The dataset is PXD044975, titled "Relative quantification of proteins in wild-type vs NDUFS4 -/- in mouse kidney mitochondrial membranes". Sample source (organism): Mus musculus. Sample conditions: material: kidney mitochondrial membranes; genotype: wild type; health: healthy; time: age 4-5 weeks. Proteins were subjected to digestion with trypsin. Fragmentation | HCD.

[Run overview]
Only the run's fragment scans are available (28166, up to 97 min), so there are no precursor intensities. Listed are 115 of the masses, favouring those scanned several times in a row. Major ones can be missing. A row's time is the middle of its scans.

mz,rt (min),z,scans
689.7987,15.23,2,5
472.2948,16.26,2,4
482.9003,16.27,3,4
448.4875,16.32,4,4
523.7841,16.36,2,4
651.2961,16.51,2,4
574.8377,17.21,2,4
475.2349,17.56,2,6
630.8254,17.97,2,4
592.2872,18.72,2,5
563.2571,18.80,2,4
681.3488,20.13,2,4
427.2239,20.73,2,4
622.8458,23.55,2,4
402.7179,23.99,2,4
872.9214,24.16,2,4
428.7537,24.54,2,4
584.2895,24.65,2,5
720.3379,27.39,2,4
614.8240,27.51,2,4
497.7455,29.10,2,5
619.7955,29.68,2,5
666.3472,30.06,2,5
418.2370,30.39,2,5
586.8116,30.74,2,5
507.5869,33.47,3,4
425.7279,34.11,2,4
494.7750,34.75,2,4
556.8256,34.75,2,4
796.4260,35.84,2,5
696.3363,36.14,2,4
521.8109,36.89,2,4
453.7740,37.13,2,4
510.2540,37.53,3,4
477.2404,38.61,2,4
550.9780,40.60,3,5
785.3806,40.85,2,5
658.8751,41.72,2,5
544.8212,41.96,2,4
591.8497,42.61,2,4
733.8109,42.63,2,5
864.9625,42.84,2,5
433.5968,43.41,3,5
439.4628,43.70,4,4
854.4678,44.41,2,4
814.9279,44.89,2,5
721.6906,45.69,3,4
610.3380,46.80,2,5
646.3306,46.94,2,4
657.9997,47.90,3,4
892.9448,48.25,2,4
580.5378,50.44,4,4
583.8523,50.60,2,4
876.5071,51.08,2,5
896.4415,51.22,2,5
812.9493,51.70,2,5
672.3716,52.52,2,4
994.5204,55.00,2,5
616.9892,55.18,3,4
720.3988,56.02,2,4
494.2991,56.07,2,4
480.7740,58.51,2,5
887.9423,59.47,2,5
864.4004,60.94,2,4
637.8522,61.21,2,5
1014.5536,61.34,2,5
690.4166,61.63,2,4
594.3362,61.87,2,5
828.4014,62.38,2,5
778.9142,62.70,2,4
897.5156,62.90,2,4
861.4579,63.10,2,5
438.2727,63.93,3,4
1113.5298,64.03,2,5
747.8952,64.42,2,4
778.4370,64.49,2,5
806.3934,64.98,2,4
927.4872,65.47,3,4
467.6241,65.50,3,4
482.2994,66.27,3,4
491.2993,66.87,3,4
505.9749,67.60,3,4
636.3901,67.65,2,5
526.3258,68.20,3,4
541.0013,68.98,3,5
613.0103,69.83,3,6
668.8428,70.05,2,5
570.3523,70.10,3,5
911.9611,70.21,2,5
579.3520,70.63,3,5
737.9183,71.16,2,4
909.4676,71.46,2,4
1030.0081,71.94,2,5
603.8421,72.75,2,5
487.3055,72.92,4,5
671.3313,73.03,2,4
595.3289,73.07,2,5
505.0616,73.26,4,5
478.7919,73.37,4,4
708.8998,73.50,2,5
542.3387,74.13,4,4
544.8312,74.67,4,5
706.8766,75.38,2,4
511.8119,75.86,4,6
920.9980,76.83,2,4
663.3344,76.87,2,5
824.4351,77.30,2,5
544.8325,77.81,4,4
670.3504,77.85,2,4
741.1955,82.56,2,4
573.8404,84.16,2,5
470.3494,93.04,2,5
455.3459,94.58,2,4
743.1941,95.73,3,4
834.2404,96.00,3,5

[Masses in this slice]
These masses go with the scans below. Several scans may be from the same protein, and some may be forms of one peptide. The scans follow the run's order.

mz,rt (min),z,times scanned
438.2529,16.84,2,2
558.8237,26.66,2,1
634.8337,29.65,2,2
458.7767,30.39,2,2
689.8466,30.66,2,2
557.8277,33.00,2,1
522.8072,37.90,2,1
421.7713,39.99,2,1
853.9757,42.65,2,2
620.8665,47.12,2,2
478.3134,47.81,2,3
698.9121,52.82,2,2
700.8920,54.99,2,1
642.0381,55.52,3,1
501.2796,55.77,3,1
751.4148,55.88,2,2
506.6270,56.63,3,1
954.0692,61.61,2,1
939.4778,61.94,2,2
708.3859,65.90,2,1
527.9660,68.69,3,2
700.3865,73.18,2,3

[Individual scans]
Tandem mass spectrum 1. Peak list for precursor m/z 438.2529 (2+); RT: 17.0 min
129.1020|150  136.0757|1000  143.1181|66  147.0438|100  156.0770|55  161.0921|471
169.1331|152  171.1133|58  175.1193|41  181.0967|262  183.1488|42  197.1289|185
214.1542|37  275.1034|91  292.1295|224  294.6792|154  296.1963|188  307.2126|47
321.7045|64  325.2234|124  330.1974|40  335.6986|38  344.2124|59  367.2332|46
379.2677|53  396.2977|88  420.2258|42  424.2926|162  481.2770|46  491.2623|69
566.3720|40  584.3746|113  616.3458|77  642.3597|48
Rank 1: YQKPVVAA (0.95)
Protein: Peroxisomal bifunctional enzyme (Ehhadh, Q9DBM2)
Peak assignments: [(136.0757, "Y immonium"), (143.1181, "internal-VA-CO"), (161.0921, "y2"), (169.1331, "internal-PV-CO"), (171.1133, "internal-VA"), (197.1289, "internal-PV"), (275.1034, "b2-NH3"), (292.1295, "b2"), (296.1963, "internal-PVV"), (325.2234, "internal-KPV"), (367.2332, "internal-PVVA"), (420.2258, "b3"), (424.2926, "internal-KPVV"), (584.3746, "y6"), (616.3458, "b5")]

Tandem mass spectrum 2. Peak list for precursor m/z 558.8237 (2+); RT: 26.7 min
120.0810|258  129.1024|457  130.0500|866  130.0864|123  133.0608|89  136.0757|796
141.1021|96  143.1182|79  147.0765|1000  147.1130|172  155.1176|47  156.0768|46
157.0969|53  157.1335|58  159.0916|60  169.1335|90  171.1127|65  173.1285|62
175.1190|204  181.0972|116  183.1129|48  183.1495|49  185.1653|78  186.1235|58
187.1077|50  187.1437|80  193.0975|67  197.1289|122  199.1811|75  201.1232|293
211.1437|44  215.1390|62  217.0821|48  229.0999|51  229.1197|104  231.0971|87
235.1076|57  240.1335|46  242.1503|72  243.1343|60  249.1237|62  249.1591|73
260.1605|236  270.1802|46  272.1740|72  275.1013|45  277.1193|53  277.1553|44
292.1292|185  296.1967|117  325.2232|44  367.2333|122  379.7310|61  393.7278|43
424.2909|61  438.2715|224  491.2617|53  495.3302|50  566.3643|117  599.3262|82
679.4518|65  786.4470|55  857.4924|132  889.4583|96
Rank 1: YQKPVVAAIQ (0.55)
Protein: Peroxisomal bifunctional enzyme (Ehhadh, Q9DBM2), if the peptide is right
Peak assignments: [(130.0500, "y1-NH3"), (136.0757, "Y immonium"), (143.1182, "internal-VA-CO"), (147.0765, "y1"), (169.1335, "internal-PV-CO"), (171.1127, "internal-VA"), (197.1289, "internal-PV"), (242.1503, "y2-H2O"), (243.1343, "y2-NH3"), (260.1605, "y2"), (270.1802, "internal-VVA"), (275.1013, "b2-NH3"), (292.1292, "b2"), (296.1967, "internal-PVV"), (325.2232, "internal-KPV"), (367.2333, "internal-PVVA"), (393.7278, "b7++"), (424.2909, "internal-KPVV"), (438.2715, "internal-PVVAA"), (599.3262, "b5-NH3"), (786.4470, "b7"), (857.4924, "b8")]

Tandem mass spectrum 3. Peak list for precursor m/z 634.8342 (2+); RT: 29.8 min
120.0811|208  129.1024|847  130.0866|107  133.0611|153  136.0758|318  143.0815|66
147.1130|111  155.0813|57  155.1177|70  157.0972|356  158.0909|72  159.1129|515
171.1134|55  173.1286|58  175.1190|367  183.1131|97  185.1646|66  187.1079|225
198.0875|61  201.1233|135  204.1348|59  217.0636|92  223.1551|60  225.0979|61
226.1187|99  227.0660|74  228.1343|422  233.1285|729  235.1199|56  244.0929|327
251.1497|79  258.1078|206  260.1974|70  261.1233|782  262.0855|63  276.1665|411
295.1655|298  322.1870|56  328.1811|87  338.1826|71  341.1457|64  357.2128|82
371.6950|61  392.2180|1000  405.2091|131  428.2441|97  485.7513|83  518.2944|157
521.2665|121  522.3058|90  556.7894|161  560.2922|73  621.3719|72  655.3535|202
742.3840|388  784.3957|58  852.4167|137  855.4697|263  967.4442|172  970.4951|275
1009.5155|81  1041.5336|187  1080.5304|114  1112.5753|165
Rank 1: GVAADLSHIETR (0.99)
Protein: Malate dehydrogenase, mitochondrial (Mdh2, P08249)
Peak assignments: [(129.1024, "a2"), (157.0972, "b2"), (158.0909, "y1-NH3"), (175.1190, "y1"), (228.1343, "b3"), (258.1078, "internal-AAD"), (276.1665, "y2"), (338.1826, "internal-LSH"), (371.6950, "y6++"), (405.2091, "y3"), (485.7513, "y8++"), (518.2944, "y4"), (521.2665, "y9++"), (556.7894, "y10++"), (655.3535, "y5"), (742.3840, "y6"), (855.4697, "y7"), (970.4951, "y8"), (1041.5336, "y9"), (1112.5753, "y10")]

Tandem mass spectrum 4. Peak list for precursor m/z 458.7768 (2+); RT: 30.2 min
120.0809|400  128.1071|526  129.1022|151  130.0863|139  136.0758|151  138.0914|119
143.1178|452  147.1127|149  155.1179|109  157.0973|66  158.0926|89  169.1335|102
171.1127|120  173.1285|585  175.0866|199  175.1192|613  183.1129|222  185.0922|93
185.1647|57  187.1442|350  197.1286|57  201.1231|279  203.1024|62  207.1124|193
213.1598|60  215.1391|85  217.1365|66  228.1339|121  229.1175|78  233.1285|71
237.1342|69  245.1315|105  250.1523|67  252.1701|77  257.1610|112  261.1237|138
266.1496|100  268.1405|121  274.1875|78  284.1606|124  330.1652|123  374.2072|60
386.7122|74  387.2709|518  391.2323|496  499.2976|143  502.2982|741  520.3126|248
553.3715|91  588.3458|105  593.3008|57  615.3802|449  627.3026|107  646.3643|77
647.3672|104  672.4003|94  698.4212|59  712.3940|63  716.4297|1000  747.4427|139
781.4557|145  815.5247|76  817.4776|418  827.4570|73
Rank 1: VTTLDIVR (0.99)
Protein: Malate dehydrogenase, mitochondrial (Mdh2, P08249)
Peak assignments: [(158.0926, "y1-NH3"), (173.1285, "a2"), (175.1192, "y1"), (183.1129, "b2-H2O"), (185.0922, "internal-TT-H2O"), (185.1647, "internal-IV-CO"), (187.1442, "internal-TL-CO"), (197.1286, "internal-TL-H2O"), (201.1231, "b2"), (203.1024, "internal-TT"), (213.1598, "internal-IV"), (215.1391, "internal-TL"), (229.1175, "internal-LD"), (257.1610, "y2-NH3"), (274.1875, "y2"), (284.1606, "b3-H2O"), (330.1652, "internal-TLD"), (387.2709, "y3"), (502.2982, "y4"), (615.3802, "y5"), (698.4212, "y6-H2O"), (716.4297, "y6"), (817.4776, "y7")]

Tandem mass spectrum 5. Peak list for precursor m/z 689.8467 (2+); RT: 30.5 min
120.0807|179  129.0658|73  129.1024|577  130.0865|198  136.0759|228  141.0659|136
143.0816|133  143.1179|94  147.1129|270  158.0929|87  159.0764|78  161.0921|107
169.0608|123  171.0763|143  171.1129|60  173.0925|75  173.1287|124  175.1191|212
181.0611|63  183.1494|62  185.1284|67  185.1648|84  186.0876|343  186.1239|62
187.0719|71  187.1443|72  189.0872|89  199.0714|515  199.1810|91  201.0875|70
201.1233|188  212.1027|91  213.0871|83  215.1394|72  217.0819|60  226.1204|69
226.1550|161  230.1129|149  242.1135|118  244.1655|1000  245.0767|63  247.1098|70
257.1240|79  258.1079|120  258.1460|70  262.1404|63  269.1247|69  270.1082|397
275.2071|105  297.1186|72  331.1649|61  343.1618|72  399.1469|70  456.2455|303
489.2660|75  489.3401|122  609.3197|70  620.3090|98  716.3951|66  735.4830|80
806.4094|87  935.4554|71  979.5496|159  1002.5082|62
Rank 1: STSGTTQFIPDPK (0.90)
Protein: MICOS complex subunit Mic27 (Apool, Q78IK4)
Peak assignments: [(120.0807, "F immonium"), (129.1024, "y1-H2O"), (130.0865, "y1-NH3"), (147.1129, "y1"), (161.0921, "a2"), (171.0763, "b2-H2O"), (189.0872, "b2"), (226.1550, "y2-H2O"), (244.1655, "y2"), (258.1079, "b3-H2O"), (456.2455, "y4"), (716.3951, "y6")]

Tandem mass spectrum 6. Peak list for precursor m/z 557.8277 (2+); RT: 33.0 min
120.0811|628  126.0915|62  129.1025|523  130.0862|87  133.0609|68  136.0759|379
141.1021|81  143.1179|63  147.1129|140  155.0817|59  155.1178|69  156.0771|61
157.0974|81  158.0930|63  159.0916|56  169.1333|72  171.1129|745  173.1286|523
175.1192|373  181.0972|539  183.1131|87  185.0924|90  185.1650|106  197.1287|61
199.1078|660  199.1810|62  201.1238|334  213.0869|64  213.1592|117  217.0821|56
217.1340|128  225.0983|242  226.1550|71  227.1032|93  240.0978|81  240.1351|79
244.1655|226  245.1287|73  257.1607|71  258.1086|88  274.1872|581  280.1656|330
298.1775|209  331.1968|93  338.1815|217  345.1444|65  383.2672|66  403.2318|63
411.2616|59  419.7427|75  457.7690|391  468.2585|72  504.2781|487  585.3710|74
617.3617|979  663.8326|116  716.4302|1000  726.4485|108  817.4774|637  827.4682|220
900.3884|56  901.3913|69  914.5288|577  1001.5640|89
Rank 1: ISPTVITEVR (0.99)
Protein: Peroxisomal bifunctional enzyme (Ehhadh, Q9DBM2)
Peak assignments: [(157.0974, "internal-SP-CO"), (158.0930, "y1-NH3"), (171.1129, "internal-PT-CO"), (173.1286, "a2"), (175.1192, "y1"), (181.0972, "internal-PT-H2O"), (183.1131, "b2-H2O"), (185.0924, "internal-SP"), (185.1650, "internal-VI-CO"), (199.1078, "internal-PT"), (201.1238, "b2"), (213.1592, "internal-VI"), (257.1607, "y2-NH3"), (274.1872, "y2"), (280.1656, "b3-H2O"), (298.1775, "b3"), (403.2318, "y3"), (411.2616, "internal-PTVI"), (457.7690, "y8++"), (504.2781, "y4"), (617.3617, "y5"), (716.4302, "y6"), (817.4774, "y7"), (914.5288, "y8"), (1001.5640, "y9")]

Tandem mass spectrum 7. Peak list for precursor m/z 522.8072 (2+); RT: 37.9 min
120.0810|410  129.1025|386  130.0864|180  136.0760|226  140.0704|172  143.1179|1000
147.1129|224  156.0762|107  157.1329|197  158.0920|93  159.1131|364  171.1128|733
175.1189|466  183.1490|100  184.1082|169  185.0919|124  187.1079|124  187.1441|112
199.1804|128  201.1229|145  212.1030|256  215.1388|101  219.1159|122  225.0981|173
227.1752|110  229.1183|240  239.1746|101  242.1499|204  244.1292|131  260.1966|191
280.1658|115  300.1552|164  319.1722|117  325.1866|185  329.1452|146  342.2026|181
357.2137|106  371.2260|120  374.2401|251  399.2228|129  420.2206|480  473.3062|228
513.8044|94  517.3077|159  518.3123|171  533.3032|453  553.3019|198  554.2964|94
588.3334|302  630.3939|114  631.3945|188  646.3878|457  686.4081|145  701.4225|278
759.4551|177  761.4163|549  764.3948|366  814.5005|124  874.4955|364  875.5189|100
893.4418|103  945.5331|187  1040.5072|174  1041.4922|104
Rank 1: VALDLITSGR (0.99)
Protein: Peroxisomal bifunctional enzyme (Ehhadh, Q9DBM2)
Peak assignments: [(143.1179, "a2"), (158.0920, "y1-NH3"), (171.1128, "b2"), (175.1189, "y1"), (300.1552, "internal-ALD"), (319.1722, "y3"), (342.2026, "internal-LDL"), (371.2260, "a4"), (399.2228, "b4"), (420.2206, "y4"), (513.8044, "p-H2O++"), (533.3032, "y5"), (646.3878, "y6"), (761.4163, "y7"), (874.4955, "y8"), (945.5331, "y9")]

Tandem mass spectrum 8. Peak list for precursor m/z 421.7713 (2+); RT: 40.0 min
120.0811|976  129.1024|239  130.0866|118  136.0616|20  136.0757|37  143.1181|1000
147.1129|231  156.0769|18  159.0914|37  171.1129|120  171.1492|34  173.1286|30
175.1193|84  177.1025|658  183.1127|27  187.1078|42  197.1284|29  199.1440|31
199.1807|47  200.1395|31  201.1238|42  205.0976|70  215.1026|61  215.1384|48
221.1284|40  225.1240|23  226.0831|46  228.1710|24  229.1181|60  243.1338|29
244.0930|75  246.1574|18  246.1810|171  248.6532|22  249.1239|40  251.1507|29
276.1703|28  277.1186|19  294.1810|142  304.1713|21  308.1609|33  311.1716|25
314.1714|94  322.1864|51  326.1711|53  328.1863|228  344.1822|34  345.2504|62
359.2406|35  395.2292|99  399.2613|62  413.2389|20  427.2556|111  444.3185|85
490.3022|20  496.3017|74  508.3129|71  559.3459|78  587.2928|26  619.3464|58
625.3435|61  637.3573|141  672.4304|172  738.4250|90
Rank 1: GILDVVVK (0.99)
Protein: Peroxisomal bifunctional enzyme (Ehhadh, Q9DBM2)
Peak assignments: [(129.1024, "y1-H2O"), (130.0866, "y1-NH3"), (143.1181, "a2"), (147.1129, "y1"), (171.1129, "b2"), (228.1710, "y2-H2O"), (246.1810, "y2"), (314.1714, "internal-DVV"), (328.1863, "internal-LDV"), (345.2504, "y3"), (413.2389, "internal-DVVV"), (427.2556, "internal-LDVV"), (444.3185, "y4"), (559.3459, "y5"), (672.4304, "y6")]

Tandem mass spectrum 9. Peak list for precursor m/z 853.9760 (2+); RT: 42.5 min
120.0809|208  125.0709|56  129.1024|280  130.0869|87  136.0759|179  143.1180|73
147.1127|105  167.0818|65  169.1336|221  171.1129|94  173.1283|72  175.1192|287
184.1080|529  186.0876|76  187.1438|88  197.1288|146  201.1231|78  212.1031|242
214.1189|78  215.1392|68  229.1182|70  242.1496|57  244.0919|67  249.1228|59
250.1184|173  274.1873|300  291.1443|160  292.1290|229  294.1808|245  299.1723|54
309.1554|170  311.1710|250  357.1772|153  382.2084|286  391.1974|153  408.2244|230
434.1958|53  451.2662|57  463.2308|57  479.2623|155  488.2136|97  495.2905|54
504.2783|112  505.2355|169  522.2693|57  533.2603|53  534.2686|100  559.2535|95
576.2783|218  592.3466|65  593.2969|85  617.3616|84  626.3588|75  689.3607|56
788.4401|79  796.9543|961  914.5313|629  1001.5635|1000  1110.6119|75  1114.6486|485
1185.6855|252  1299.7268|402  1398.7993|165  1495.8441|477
Relative to scan 6, this peptide measures about 592.30 Da heavier. Shared peaks include that scan's y1, y2, y4, y5, y8 and y9.
Rank 1: NPPVNAISPTVITEVR (0.99)
Protein: Peroxisomal bifunctional enzyme (Ehhadh, Q9DBM2)
Peak assignments: [(169.1336, "internal-PV-CO"), (173.1283, "internal-IS-CO"), (175.1192, "y1"), (184.1080, "a2"), (186.0876, "internal-NA"), (187.1438, "internal-IT-CO"), (197.1288, "internal-PV"), (201.1231, "internal-IS"), (212.1031, "b2"), (214.1189, "internal-VN"), (215.1392, "internal-IT"), (229.1182, "internal-EV"), (274.1873, "y2"), (291.1443, "b3-H2O"), (292.1290, "b3-NH3"), (294.1808, "internal-PPV"), (299.1723, "internal-NAI"), (309.1554, "b3"), (311.1710, "internal-PVN"), (382.2084, "internal-PVNA"), (391.1974, "b4-NH3"), (408.2244, "b4"), (479.2623, "internal-PPVNA"), (495.2905, "internal-PVNAI"), (504.2783, "y4"), (505.2355, "b5-NH3"), (522.2693, "b5"), (576.2783, "b6-NH3"), (592.3466, "internal-PPVNAI"), (617.3616, "y5"), (689.3607, "b7-NH3"), (788.4401, "y15-NH3++"), (796.9543, "y15++"), (914.5313, "y8"), (1001.5635, "y9"), (1114.6486, "y10"), (1185.6855, "y11"), (1299.7268, "y12"), (1398.7993, "y13"), (1495.8441, "y14")]

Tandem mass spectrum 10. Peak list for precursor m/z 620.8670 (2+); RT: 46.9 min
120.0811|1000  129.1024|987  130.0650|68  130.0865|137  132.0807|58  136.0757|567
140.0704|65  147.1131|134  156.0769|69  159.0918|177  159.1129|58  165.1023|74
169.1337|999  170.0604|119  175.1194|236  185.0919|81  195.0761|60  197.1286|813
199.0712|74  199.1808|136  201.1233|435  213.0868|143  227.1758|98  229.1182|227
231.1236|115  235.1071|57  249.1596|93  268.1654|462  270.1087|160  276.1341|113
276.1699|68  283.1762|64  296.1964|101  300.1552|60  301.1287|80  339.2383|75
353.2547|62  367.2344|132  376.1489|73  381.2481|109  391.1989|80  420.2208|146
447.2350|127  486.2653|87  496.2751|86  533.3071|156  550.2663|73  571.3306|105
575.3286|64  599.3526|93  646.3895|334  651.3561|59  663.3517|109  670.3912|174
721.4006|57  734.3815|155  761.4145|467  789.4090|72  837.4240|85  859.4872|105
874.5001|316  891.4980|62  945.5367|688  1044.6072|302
Relative to scan 7, this peptide measures about 196.12 Da heavier. Shared peaks include scan 7's y1, y4, y5, y6, y7, y8 and y9. Moved by the same mass: scan 7's b2 to 367.2344 (b4 here).
Rank 1: VPVALDLITSGR (0.99)
Protein: Peroxisomal bifunctional enzyme (Ehhadh, Q9DBM2)
Peak assignments: [(169.1337, "a2"), (175.1194, "y1"), (197.1286, "b2"), (268.1654, "internal-PVA"), (296.1964, "b3"), (300.1552, "internal-ALD"), (339.2383, "a4"), (367.2344, "b4"), (381.2481, "internal-PVAL"), (420.2208, "y4"), (496.2751, "internal-PVALD"), (533.3071, "y5"), (571.3306, "y11++"), (646.3895, "y6"), (761.4145, "y7"), (874.5001, "y8"), (945.5367, "y9"), (1044.6072, "y10")]

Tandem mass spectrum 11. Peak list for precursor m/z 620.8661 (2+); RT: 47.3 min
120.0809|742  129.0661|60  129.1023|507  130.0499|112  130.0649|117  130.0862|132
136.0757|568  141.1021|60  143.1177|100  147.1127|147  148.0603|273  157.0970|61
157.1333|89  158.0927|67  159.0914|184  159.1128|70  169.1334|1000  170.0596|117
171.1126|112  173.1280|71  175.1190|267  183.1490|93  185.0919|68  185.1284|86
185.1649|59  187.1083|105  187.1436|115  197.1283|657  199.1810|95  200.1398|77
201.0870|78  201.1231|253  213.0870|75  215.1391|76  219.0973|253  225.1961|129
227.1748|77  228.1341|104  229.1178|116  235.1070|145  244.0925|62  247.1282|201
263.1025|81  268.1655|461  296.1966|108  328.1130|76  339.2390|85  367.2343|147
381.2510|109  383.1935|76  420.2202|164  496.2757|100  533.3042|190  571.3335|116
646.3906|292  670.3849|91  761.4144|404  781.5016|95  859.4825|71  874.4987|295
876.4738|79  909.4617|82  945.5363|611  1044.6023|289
Same precursor as scan 10 and at about the same time. Recurring here: that scan's y4, y5, y6, y7, y8, y9, y10 and y11++.
Rank 1: VPVALDLITSGR (0.99)
Protein: Peroxisomal bifunctional enzyme (Ehhadh, Q9DBM2)
Peak assignments: [(158.0927, "y1-NH3"), (169.1334, "a2"), (175.1190, "y1"), (197.1283, "b2"), (268.1655, "internal-PVA"), (296.1966, "b3"), (339.2390, "a4"), (367.2343, "b4"), (381.2510, "internal-PVAL"), (420.2202, "y4"), (496.2757, "internal-PVALD"), (533.3042, "y5"), (571.3335, "y11++"), (646.3906, "y6"), (761.4144, "y7"), (874.4987, "y8"), (945.5363, "y9"), (1044.6023, "y10")]

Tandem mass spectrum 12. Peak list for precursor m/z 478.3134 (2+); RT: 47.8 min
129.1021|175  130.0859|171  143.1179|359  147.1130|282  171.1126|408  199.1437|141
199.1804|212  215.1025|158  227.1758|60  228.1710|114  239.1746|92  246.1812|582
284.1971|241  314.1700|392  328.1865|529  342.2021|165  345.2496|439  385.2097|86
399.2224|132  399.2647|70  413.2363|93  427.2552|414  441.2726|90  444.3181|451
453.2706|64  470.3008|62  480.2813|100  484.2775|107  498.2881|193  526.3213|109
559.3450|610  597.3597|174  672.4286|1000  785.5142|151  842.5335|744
Relative to scan 8, the neutral mass is about 113.08 Da heavier. Recurring here: scan 8's y1, y2, y3, y4, y5 and y6. Shifted by that mass: that scan's b2 to 284.1971 (b3 here).
Rank 1: LGILDVVVK (0.99)
Protein: Peroxisomal bifunctional enzyme (Ehhadh, Q9DBM2)
Peak assignments: [(129.1021, "y1-H2O"), (130.0859, "y1-NH3"), (143.1179, "a2"), (147.1130, "y1"), (171.1126, "b2"), (199.1437, "internal-VV"), (199.1804, "internal-IL-CO"), (215.1025, "internal-DV"), (227.1758, "internal-IL"), (228.1710, "y2-H2O"), (246.1812, "y2"), (284.1971, "b3"), (314.1700, "internal-DVV"), (328.1865, "internal-LDV"), (342.2021, "internal-ILD"), (345.2496, "y3"), (399.2224, "internal-GILD"), (413.2363, "internal-DVVV"), (427.2552, "internal-LDVV"), (441.2726, "internal-ILDV"), (444.3181, "y4"), (559.3450, "y5"), (672.4286, "y6"), (785.5142, "y7"), (842.5335, "y8")]

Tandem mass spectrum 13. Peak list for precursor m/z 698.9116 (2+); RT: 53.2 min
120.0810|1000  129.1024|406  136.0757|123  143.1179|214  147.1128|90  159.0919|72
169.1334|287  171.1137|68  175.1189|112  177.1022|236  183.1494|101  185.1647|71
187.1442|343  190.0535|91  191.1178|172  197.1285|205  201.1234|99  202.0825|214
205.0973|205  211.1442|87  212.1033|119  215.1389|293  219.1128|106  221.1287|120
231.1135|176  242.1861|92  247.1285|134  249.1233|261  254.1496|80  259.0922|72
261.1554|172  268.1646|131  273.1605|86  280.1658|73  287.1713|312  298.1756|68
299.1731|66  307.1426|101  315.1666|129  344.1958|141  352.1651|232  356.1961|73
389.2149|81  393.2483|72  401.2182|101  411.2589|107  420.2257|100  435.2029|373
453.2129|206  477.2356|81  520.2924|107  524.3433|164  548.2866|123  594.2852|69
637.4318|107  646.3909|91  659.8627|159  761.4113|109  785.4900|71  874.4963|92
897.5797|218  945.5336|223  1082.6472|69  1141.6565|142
Compared with scan 10, the neutral mass is about 156.09 Da heavier. Recurring here: that scan's y1, y4, y6, y7, y8 and y9.
Rank 1: VGVPVALDLITSGR (0.90)
Protein: Peroxisomal bifunctional enzyme (Ehhadh, Q9DBM2)
Peak assignments: [(129.1024, "a2"), (175.1189, "y1"), (420.2257, "y4"), (646.3909, "y6"), (761.4113, "y7"), (874.4963, "y8"), (945.5336, "y9"), (1141.6565, "y11")]

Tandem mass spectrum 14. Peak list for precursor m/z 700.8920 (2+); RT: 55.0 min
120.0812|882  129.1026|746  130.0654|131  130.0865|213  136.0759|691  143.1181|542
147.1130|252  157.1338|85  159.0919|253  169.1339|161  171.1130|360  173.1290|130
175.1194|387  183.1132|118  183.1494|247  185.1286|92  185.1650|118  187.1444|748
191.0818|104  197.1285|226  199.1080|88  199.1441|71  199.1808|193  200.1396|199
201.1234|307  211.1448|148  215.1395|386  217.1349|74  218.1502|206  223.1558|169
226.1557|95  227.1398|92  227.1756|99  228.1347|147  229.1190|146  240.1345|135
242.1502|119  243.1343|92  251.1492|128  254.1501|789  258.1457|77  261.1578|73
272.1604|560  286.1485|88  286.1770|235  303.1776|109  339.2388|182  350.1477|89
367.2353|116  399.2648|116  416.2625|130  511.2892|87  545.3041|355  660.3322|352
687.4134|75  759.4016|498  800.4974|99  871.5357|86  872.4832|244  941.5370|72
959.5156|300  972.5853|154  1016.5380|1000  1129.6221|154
Rank 1: GLTLGSLVDEIQR (0.99)
Protein: Peroxisomal bifunctional enzyme (Ehhadh, Q9DBM2)
Peak assignments: [(143.1181, "a2"), (171.1130, "b2"), (175.1194, "y1"), (240.1345, "internal-LGS-H2O"), (254.1501, "b3-H2O"), (258.1457, "internal-LGS"), (272.1604, "b3"), (286.1485, "y2-NH3"), (303.1776, "y2"), (367.2353, "b4-H2O"), (416.2625, "y3"), (511.2892, "b6-H2O"), (545.3041, "y4"), (660.3322, "y5"), (759.4016, "y6"), (872.4832, "y7"), (959.5156, "y8"), (1016.5380, "y9"), (1129.6221, "y10")]

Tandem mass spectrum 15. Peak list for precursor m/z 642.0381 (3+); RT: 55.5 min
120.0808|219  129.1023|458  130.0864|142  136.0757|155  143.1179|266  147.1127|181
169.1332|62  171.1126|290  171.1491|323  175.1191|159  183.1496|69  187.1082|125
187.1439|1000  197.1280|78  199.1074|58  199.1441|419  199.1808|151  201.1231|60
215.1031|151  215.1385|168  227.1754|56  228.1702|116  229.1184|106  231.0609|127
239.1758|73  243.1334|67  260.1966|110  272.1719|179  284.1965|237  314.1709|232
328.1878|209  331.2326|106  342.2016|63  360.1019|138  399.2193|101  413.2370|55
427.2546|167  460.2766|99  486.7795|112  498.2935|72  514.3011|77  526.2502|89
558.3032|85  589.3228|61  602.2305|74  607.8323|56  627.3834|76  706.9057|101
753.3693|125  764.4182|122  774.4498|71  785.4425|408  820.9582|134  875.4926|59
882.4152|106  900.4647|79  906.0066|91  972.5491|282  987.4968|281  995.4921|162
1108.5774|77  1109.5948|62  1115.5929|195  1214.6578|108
Relative to scan 12, the neutral mass is about 968.48 Da heavier. Recurring here: that scan's b2, b3 and y1. Moved by the same mass: that scan's y2 to 1214.6578 (y11 here).
Rank 1: LGILDVVVKSDPVEEAIK (0.99)
Protein: Peroxisomal bifunctional enzyme (Ehhadh, Q9DBM2)
Peak assignments: [(129.1023, "y1-H2O"), (130.0864, "y1-NH3"), (143.1179, "a2"), (147.1127, "y1"), (171.1126, "b2"), (260.1966, "y2"), (284.1965, "b3"), (314.1709, "internal-DVV"), (328.1878, "internal-LDV"), (331.2326, "y3"), (342.2016, "internal-ILD"), (413.2370, "internal-DVVV"), (427.2546, "internal-LDVV"), (460.2766, "y4"), (526.2502, "internal-PVEEA"), (558.3032, "y10++"), (589.3228, "y5"), (607.8323, "y11++"), (706.9057, "y13++"), (764.4182, "y14++"), (785.4425, "y7"), (820.9582, "y15++"), (900.4647, "y8"), (906.0066, "y17++"), (987.4968, "y9"), (1115.5929, "y10"), (1214.6578, "y11")]
Further peaks fit a co-eluting peptide: VVLPTFILEPR, 2+, precursor 642.39. Ions: y1 175.1191, b2 199.1441, y2 272.1719, y4 514.3011, y5 627.3834, y6 774.4498, y7 875.4926, y8 972.5491

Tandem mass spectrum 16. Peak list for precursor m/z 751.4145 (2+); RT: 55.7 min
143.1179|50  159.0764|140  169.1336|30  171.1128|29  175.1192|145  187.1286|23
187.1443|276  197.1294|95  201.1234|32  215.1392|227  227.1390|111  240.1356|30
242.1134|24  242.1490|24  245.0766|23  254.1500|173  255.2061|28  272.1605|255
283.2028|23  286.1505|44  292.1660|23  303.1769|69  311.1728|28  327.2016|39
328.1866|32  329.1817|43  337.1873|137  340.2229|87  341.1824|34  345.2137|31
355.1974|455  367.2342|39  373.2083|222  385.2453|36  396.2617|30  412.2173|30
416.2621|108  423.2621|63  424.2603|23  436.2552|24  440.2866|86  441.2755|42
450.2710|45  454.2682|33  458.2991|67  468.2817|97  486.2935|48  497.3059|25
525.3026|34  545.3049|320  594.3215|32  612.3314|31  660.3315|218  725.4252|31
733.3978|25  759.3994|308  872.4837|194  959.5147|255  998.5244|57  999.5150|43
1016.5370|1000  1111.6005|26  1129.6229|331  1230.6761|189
Against scan 14, this peptide measures about 101.04 Da heavier. Recurring here: that scan's y3, y4, y5, y6, y7, y8, y9 and y10. Shifted by that mass: that scan's b2 to 272.1605 (b3 here), b3 to 373.2083 (b4 here).
Rank 1: TGLTLGSLVDEIQR (0.99)
Protein: Peroxisomal bifunctional enzyme (Ehhadh, Q9DBM2)
Peak assignments: [(143.1179, "internal-GL-CO"), (159.0764, "b2"), (171.1128, "internal-GL"), (175.1192, "y1"), (187.1443, "internal-LT-CO"), (197.1294, "internal-LT-H2O"), (201.1234, "internal-SL"), (215.1392, "internal-LT"), (242.1490, "internal-IQ"), (245.0766, "internal-DE"), (254.1500, "b3-H2O"), (272.1605, "b3"), (286.1505, "y2-NH3"), (303.1769, "y2"), (328.1866, "internal-LVD"), (345.2137, "a4"), (355.1974, "b4-H2O"), (373.2083, "b4"), (385.2453, "internal-GLTL"), (416.2621, "y3"), (458.2991, "a5"), (468.2817, "b5-H2O"), (486.2935, "b5"), (525.3026, "b6-H2O"), (545.3049, "y4"), (612.3314, "b7-H2O"), (660.3315, "y5"), (725.4252, "b8-H2O"), (759.3994, "y6"), (872.4837, "y7"), (959.5147, "y8"), (998.5244, "y9-H2O"), (999.5150, "y9-NH3"), (1016.5370, "y9"), (1129.6229, "y10"), (1230.6761, "y11")]

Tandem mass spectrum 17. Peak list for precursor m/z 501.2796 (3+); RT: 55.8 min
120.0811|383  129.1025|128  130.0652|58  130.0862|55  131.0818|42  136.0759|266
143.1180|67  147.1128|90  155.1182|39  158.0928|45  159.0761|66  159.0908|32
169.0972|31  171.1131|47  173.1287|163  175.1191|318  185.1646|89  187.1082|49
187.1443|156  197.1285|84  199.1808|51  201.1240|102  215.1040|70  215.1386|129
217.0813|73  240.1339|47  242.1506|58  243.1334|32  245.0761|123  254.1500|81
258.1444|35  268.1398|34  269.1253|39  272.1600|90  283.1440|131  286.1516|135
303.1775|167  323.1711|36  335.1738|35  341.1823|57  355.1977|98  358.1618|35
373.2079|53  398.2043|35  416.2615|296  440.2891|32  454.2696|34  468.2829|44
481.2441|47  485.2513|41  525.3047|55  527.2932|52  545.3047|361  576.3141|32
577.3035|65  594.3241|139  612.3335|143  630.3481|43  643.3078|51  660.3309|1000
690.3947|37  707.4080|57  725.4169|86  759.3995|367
Same neutral mass as scan 16, in a different charge state and at about the same time. Shared peaks include scan 16's b3, b4, y1, y2, y3, y4, y5 and y6.
Rank 1: TGLTLGSLVDEIQR (0.99)
Protein: Peroxisomal bifunctional enzyme (Ehhadh, Q9DBM2)
Peak assignments: [(131.0818, "a2"), (143.1180, "internal-GL-CO"), (158.0928, "y1-NH3"), (159.0761, "b2"), (171.1131, "internal-GL"), (173.1287, "internal-SL-CO"), (175.1191, "y1"), (187.1082, "internal-VD-CO"), (187.1443, "internal-LT-CO"), (197.1285, "internal-LT-H2O"), (201.1240, "internal-SL"), (215.1040, "internal-VD"), (215.1386, "internal-LT"), (217.0813, "internal-DE-CO"), (240.1339, "internal-LGS-H2O"), (242.1506, "internal-IQ"), (243.1334, "internal-EI"), (245.0761, "internal-DE"), (254.1500, "b3-H2O"), (258.1444, "internal-LGS"), (272.1600, "b3"), (286.1516, "y2-NH3"), (303.1775, "y2"), (355.1977, "b4-H2O"), (358.1618, "internal-DEI"), (373.2079, "b4"), (416.2615, "y3"), (468.2829, "b5-H2O"), (525.3047, "b6-H2O"), (527.2932, "y4-H2O"), (545.3047, "y4"), (612.3335, "b7-H2O"), (630.3481, "b7"), (643.3078, "y5-NH3"), (660.3309, "y5"), (725.4169, "b8-H2O"), (759.3995, "y6")]

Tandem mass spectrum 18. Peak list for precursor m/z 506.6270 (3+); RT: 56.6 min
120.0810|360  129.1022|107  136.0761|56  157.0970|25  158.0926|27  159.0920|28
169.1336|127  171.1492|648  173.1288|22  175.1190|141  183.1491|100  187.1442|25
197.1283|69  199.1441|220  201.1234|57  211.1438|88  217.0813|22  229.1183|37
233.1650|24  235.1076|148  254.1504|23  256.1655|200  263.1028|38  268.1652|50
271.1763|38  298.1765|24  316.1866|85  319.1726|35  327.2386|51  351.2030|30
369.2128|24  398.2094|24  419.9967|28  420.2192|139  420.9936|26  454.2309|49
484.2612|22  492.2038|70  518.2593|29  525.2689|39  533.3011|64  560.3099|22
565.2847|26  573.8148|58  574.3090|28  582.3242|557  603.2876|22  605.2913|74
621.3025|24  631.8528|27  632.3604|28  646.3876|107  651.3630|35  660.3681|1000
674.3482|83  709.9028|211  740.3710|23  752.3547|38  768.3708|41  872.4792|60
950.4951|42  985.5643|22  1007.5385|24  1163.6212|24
Compared with scan 13, the neutral mass is about 121.05 Da heavier. Shared peaks include scan 13's y1, y4 and y6.
Rank 1: VVGVPVALDLITSGR with a sodium ion in place of a proton (+21.982 Da) (unlocalised) (0.90)
Protein: Peroxisomal bifunctional enzyme (Ehhadh, Q9DBM2)
Peak assignments: [(129.1022, "internal-VG-CO"), (157.0970, "internal-VG"), (158.0926, "y1-NH3"), (169.1336, "internal-VP-CO"), (171.1492, "a2"), (175.1190, "y1"), (197.1283, "internal-VP"), (199.1441, "b2"), (254.1504, "internal-GVP"), (256.1655, "b3"), (268.1652, "internal-PVA"), (319.1726, "y3"), (420.2192, "y4"), (484.2612, "y9++"), (518.2593, "internal-PVALD[Cation:Na]"), (533.3011, "y5"), (573.8148, "y11-NH3++"), (582.3242, "y11++"), (631.8528, "y12++"), (632.3604, "y12++ isotope"), (646.3876, "y6"), (651.3630, "y13-H2O++"), (660.3681, "y13++"), (709.9028, "y14++"), (872.4792, "b9"), (950.4951, "y9-NH3"), (985.5643, "b10")]

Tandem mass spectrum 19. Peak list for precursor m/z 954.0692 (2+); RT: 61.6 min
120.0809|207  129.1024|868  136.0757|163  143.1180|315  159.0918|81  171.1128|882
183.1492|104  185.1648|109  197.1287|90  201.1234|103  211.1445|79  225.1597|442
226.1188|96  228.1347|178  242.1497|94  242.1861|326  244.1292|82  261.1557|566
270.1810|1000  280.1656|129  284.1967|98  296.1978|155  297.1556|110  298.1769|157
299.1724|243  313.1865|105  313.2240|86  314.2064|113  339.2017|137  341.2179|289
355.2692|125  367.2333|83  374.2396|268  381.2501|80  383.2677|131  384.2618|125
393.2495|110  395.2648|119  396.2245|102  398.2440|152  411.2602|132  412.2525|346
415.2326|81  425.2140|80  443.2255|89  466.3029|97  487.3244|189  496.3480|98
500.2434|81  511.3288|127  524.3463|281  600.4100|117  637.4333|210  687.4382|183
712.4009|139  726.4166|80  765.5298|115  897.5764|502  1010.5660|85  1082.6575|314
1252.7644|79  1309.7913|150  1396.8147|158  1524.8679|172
Rank 1: VAVLGASGGIGQPLSLLLKN (0.99)
Protein: Malate dehydrogenase, mitochondrial (Mdh2, P08249)
Peak assignments: [(143.1180, "a2"), (171.1128, "b2"), (183.1492, "internal-PL-CO"), (201.1234, "internal-LS"), (211.1445, "internal-PL"), (226.1188, "internal-QP"), (228.1347, "internal-GGI"), (242.1497, "internal-LGA"), (242.1861, "a3"), (244.1292, "y2-NH3"), (261.1557, "y2"), (270.1810, "b3"), (280.1656, "internal-PLS-H2O"), (284.1967, "internal-AVL"), (296.1978, "internal-LSL-H2O"), (298.1769, "internal-PLS"), (299.1724, "internal-IGQ"), (314.2064, "internal-LSL"), (339.2017, "internal-QPL"), (341.2179, "internal-AVLG"), (355.2692, "a4"), (374.2396, "y3"), (383.2677, "b4"), (396.2245, "internal-IGQP"), (411.2602, "internal-PLSL"), (487.3244, "y4"), (511.3288, "b6"), (524.3463, "internal-PLSLL"), (600.4100, "y5"), (637.4333, "internal-PLSLLL"), (687.4382, "y6"), (712.4009, "b9"), (897.5764, "y8"), (1010.5660, "b12"), (1082.6575, "y10"), (1252.7644, "y12"), (1309.7913, "y13"), (1396.8147, "y14"), (1524.8679, "y16")]

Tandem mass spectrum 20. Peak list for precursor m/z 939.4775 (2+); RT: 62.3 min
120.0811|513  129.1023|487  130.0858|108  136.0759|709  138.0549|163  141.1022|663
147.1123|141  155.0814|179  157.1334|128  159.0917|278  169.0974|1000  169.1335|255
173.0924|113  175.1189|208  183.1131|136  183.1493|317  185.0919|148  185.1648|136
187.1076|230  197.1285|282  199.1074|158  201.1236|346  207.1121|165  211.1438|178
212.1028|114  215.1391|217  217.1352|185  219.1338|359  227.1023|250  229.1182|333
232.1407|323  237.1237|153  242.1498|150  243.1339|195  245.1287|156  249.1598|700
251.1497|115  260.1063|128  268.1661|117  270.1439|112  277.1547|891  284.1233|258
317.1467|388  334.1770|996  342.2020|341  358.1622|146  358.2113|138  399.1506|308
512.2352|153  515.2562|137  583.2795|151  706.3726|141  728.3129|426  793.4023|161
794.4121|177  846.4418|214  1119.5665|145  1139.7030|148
Rank 1: no confident match

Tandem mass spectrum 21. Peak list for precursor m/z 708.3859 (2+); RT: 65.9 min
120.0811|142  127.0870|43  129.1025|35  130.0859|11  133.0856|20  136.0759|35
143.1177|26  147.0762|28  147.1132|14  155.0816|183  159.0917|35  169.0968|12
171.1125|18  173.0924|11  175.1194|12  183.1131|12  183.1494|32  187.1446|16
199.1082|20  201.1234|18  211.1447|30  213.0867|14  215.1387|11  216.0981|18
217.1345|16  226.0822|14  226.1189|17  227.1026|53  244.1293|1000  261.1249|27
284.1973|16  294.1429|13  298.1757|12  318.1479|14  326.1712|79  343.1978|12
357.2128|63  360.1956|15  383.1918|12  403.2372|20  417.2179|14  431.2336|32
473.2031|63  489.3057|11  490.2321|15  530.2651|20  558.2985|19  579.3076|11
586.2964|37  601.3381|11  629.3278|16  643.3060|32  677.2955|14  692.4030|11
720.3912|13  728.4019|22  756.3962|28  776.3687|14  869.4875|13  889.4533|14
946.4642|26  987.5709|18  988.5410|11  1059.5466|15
Rank 1: VGFPEVM[Oxidation]LGILPGA (0.99)
Protein: Peroxisomal bifunctional enzyme (Ehhadh, Q9DBM2)
Peak assignments: [(120.0811, "F immonium"), (127.0870, "internal-PG-CO"), (129.1025, "a2"), (143.1177, "internal-LG-CO"), (147.0762, "y2"), (155.0816, "internal-PG"), (171.1125, "internal-LG"), (183.1494, "internal-LP-CO"), (199.1082, "internal-PE-CO"), (211.1447, "internal-LP"), (226.1189, "y3-H2O"), (227.1026, "internal-PE"), (244.1293, "y3"), (261.1249, "internal-M[Oxidation]L"), (284.1973, "internal-LGI"), (318.1479, "internal-M[Oxidation]LG"), (326.1712, "internal-PEV"), (357.2128, "y4"), (360.1956, "internal-VM[Oxidation]L"), (417.2179, "internal-VM[Oxidation]LG"), (431.2336, "internal-M[Oxidation]LGI"), (473.2031, "internal-PEVM[Oxidation]"), (530.2651, "b5"), (601.3381, "a6"), (629.3278, "b6"), (776.3687, "b7"), (889.4533, "b8"), (946.4642, "b9"), (1059.5466, "b10")]

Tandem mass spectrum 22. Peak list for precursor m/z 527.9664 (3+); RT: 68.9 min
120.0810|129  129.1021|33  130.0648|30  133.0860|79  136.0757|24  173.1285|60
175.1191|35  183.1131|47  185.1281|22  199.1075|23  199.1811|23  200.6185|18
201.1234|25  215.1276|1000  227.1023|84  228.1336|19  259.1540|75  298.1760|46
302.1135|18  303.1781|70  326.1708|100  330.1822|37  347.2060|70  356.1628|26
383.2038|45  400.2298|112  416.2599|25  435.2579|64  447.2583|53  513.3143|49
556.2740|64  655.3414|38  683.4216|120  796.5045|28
Rank 1: [Delta:H(2)C(2)]-VGFPEVMLGILPGAR (0.90)
Protein: Peroxisomal bifunctional enzyme (Ehhadh, Q9DBM2)
Peak assignments: [(120.0810, "F immonium"), (175.1191, "y1"), (183.1131, "b2"), (200.6185, "y4++"), (303.1781, "y3"), (326.1708, "internal-PEV"), (330.1822, "b3"), (383.2038, "y4-NH3"), (400.2298, "y4"), (513.3143, "y5"), (556.2740, "b5"), (655.3414, "b6"), (683.4216, "y7"), (796.5045, "y8")]

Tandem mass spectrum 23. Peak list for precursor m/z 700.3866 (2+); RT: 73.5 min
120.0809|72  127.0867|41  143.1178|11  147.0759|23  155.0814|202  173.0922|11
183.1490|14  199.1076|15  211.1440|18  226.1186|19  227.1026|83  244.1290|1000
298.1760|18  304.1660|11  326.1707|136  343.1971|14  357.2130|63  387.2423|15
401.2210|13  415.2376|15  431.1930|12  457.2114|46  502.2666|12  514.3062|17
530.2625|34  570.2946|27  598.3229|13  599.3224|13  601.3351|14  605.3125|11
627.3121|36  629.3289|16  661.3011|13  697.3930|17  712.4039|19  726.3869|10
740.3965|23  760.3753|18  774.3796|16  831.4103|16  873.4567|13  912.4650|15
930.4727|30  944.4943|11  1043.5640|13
Relative to scan 21, the neutral mass is about 16.00 Da lighter. Recurring here: that scan's b5, b6, y2, y3 and y4. Moved by the same mass: scan 21's b7 to 760.3753, b8 to 873.4567, b9 to 930.4727, b10 to 1043.5640.
Rank 1: VGFPEVMLGILPGA (0.99)
Protein: Peroxisomal bifunctional enzyme (Ehhadh, Q9DBM2)
Peak assignments: [(120.0809, "F immonium"), (127.0867, "internal-PG-CO"), (147.0759, "y2"), (155.0814, "internal-PG"), (183.1490, "internal-LP-CO"), (199.1076, "internal-PE-CO"), (211.1440, "internal-LP"), (226.1186, "y3-H2O"), (227.1026, "internal-PE"), (244.1290, "y3"), (304.1660, "b3"), (326.1707, "internal-PEV"), (357.2130, "y4"), (401.2210, "b4"), (415.2376, "internal-MLGI"), (431.1930, "internal-GFPE"), (457.2114, "internal-PEVM"), (502.2666, "a5"), (530.2625, "b5"), (570.2946, "internal-PEVML"), (601.3351, "a6"), (629.3289, "b6"), (760.3753, "b7"), (873.4567, "b8"), (912.4650, "b9-H2O"), (930.4727, "b9"), (1043.5640, "b10")]

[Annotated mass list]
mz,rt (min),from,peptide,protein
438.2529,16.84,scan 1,YQKPVVAA,Ehhadh
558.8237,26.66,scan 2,YQKPVVAAIQ (uncertain),"Ehhadh, if the peptide is right"
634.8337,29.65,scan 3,GVAADLSHIETR,Mdh2
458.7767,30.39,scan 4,VTTLDIVR,Mdh2
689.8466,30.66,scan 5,STSGTTQFIPDPK,Apool
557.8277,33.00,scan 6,ISPTVITEVR,Ehhadh
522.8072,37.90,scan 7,VALDLITSGR,Ehhadh
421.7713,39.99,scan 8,GILDVVVK,Ehhadh
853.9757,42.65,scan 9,NPPVNAISPTVITEVR,Ehhadh
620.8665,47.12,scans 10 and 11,VPVALDLITSGR,Ehhadh
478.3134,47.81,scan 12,LGILDVVVK,Ehhadh
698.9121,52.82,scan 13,VGVPVALDLITSGR,Ehhadh
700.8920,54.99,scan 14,GLTLGSLVDEIQR,Ehhadh
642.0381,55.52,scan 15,LGILDVVVKSDPVEEAIK,Ehhadh
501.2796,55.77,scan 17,TGLTLGSLVDEIQR,Ehhadh
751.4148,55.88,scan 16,TGLTLGSLVDEIQR,Ehhadh
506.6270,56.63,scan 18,VVGVPVALDLITSGR with a sodium ion in place of a proton (+21.982 Da) (unlocalised),Ehhadh
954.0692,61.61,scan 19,VAVLGASGGIGQPLSLLLKN,Mdh2
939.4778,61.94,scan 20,unknown,-
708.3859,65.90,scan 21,VGFPEVM[Oxidation]LGILPGA,Ehhadh
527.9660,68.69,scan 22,[Delta:H(2)C(2)]-VGFPEVMLGILPGAR,Ehhadh
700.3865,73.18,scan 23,VGFPEVMLGILPGA,Ehhadh

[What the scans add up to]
- Scans 1, 6, 7, 8, 9, 10, 11, 12, 13, 14, 15, 16, 17, 18, 21, 22 and 23: 14 peptides of Peroxisomal bifunctional enzyme (Ehhadh, Q9DBM2). These scans cover residues 18-33, 70-91, 118-132, 140-154 and 164-181 of its 718 residues. Scan 2 may belong here too.
- Scans 3, 4 and 19: 3 peptides of Malate dehydrogenase, mitochondrial (Mdh2, P08249). These scans cover residues 27-46, 63-74 and 169-176 of its 338 residues.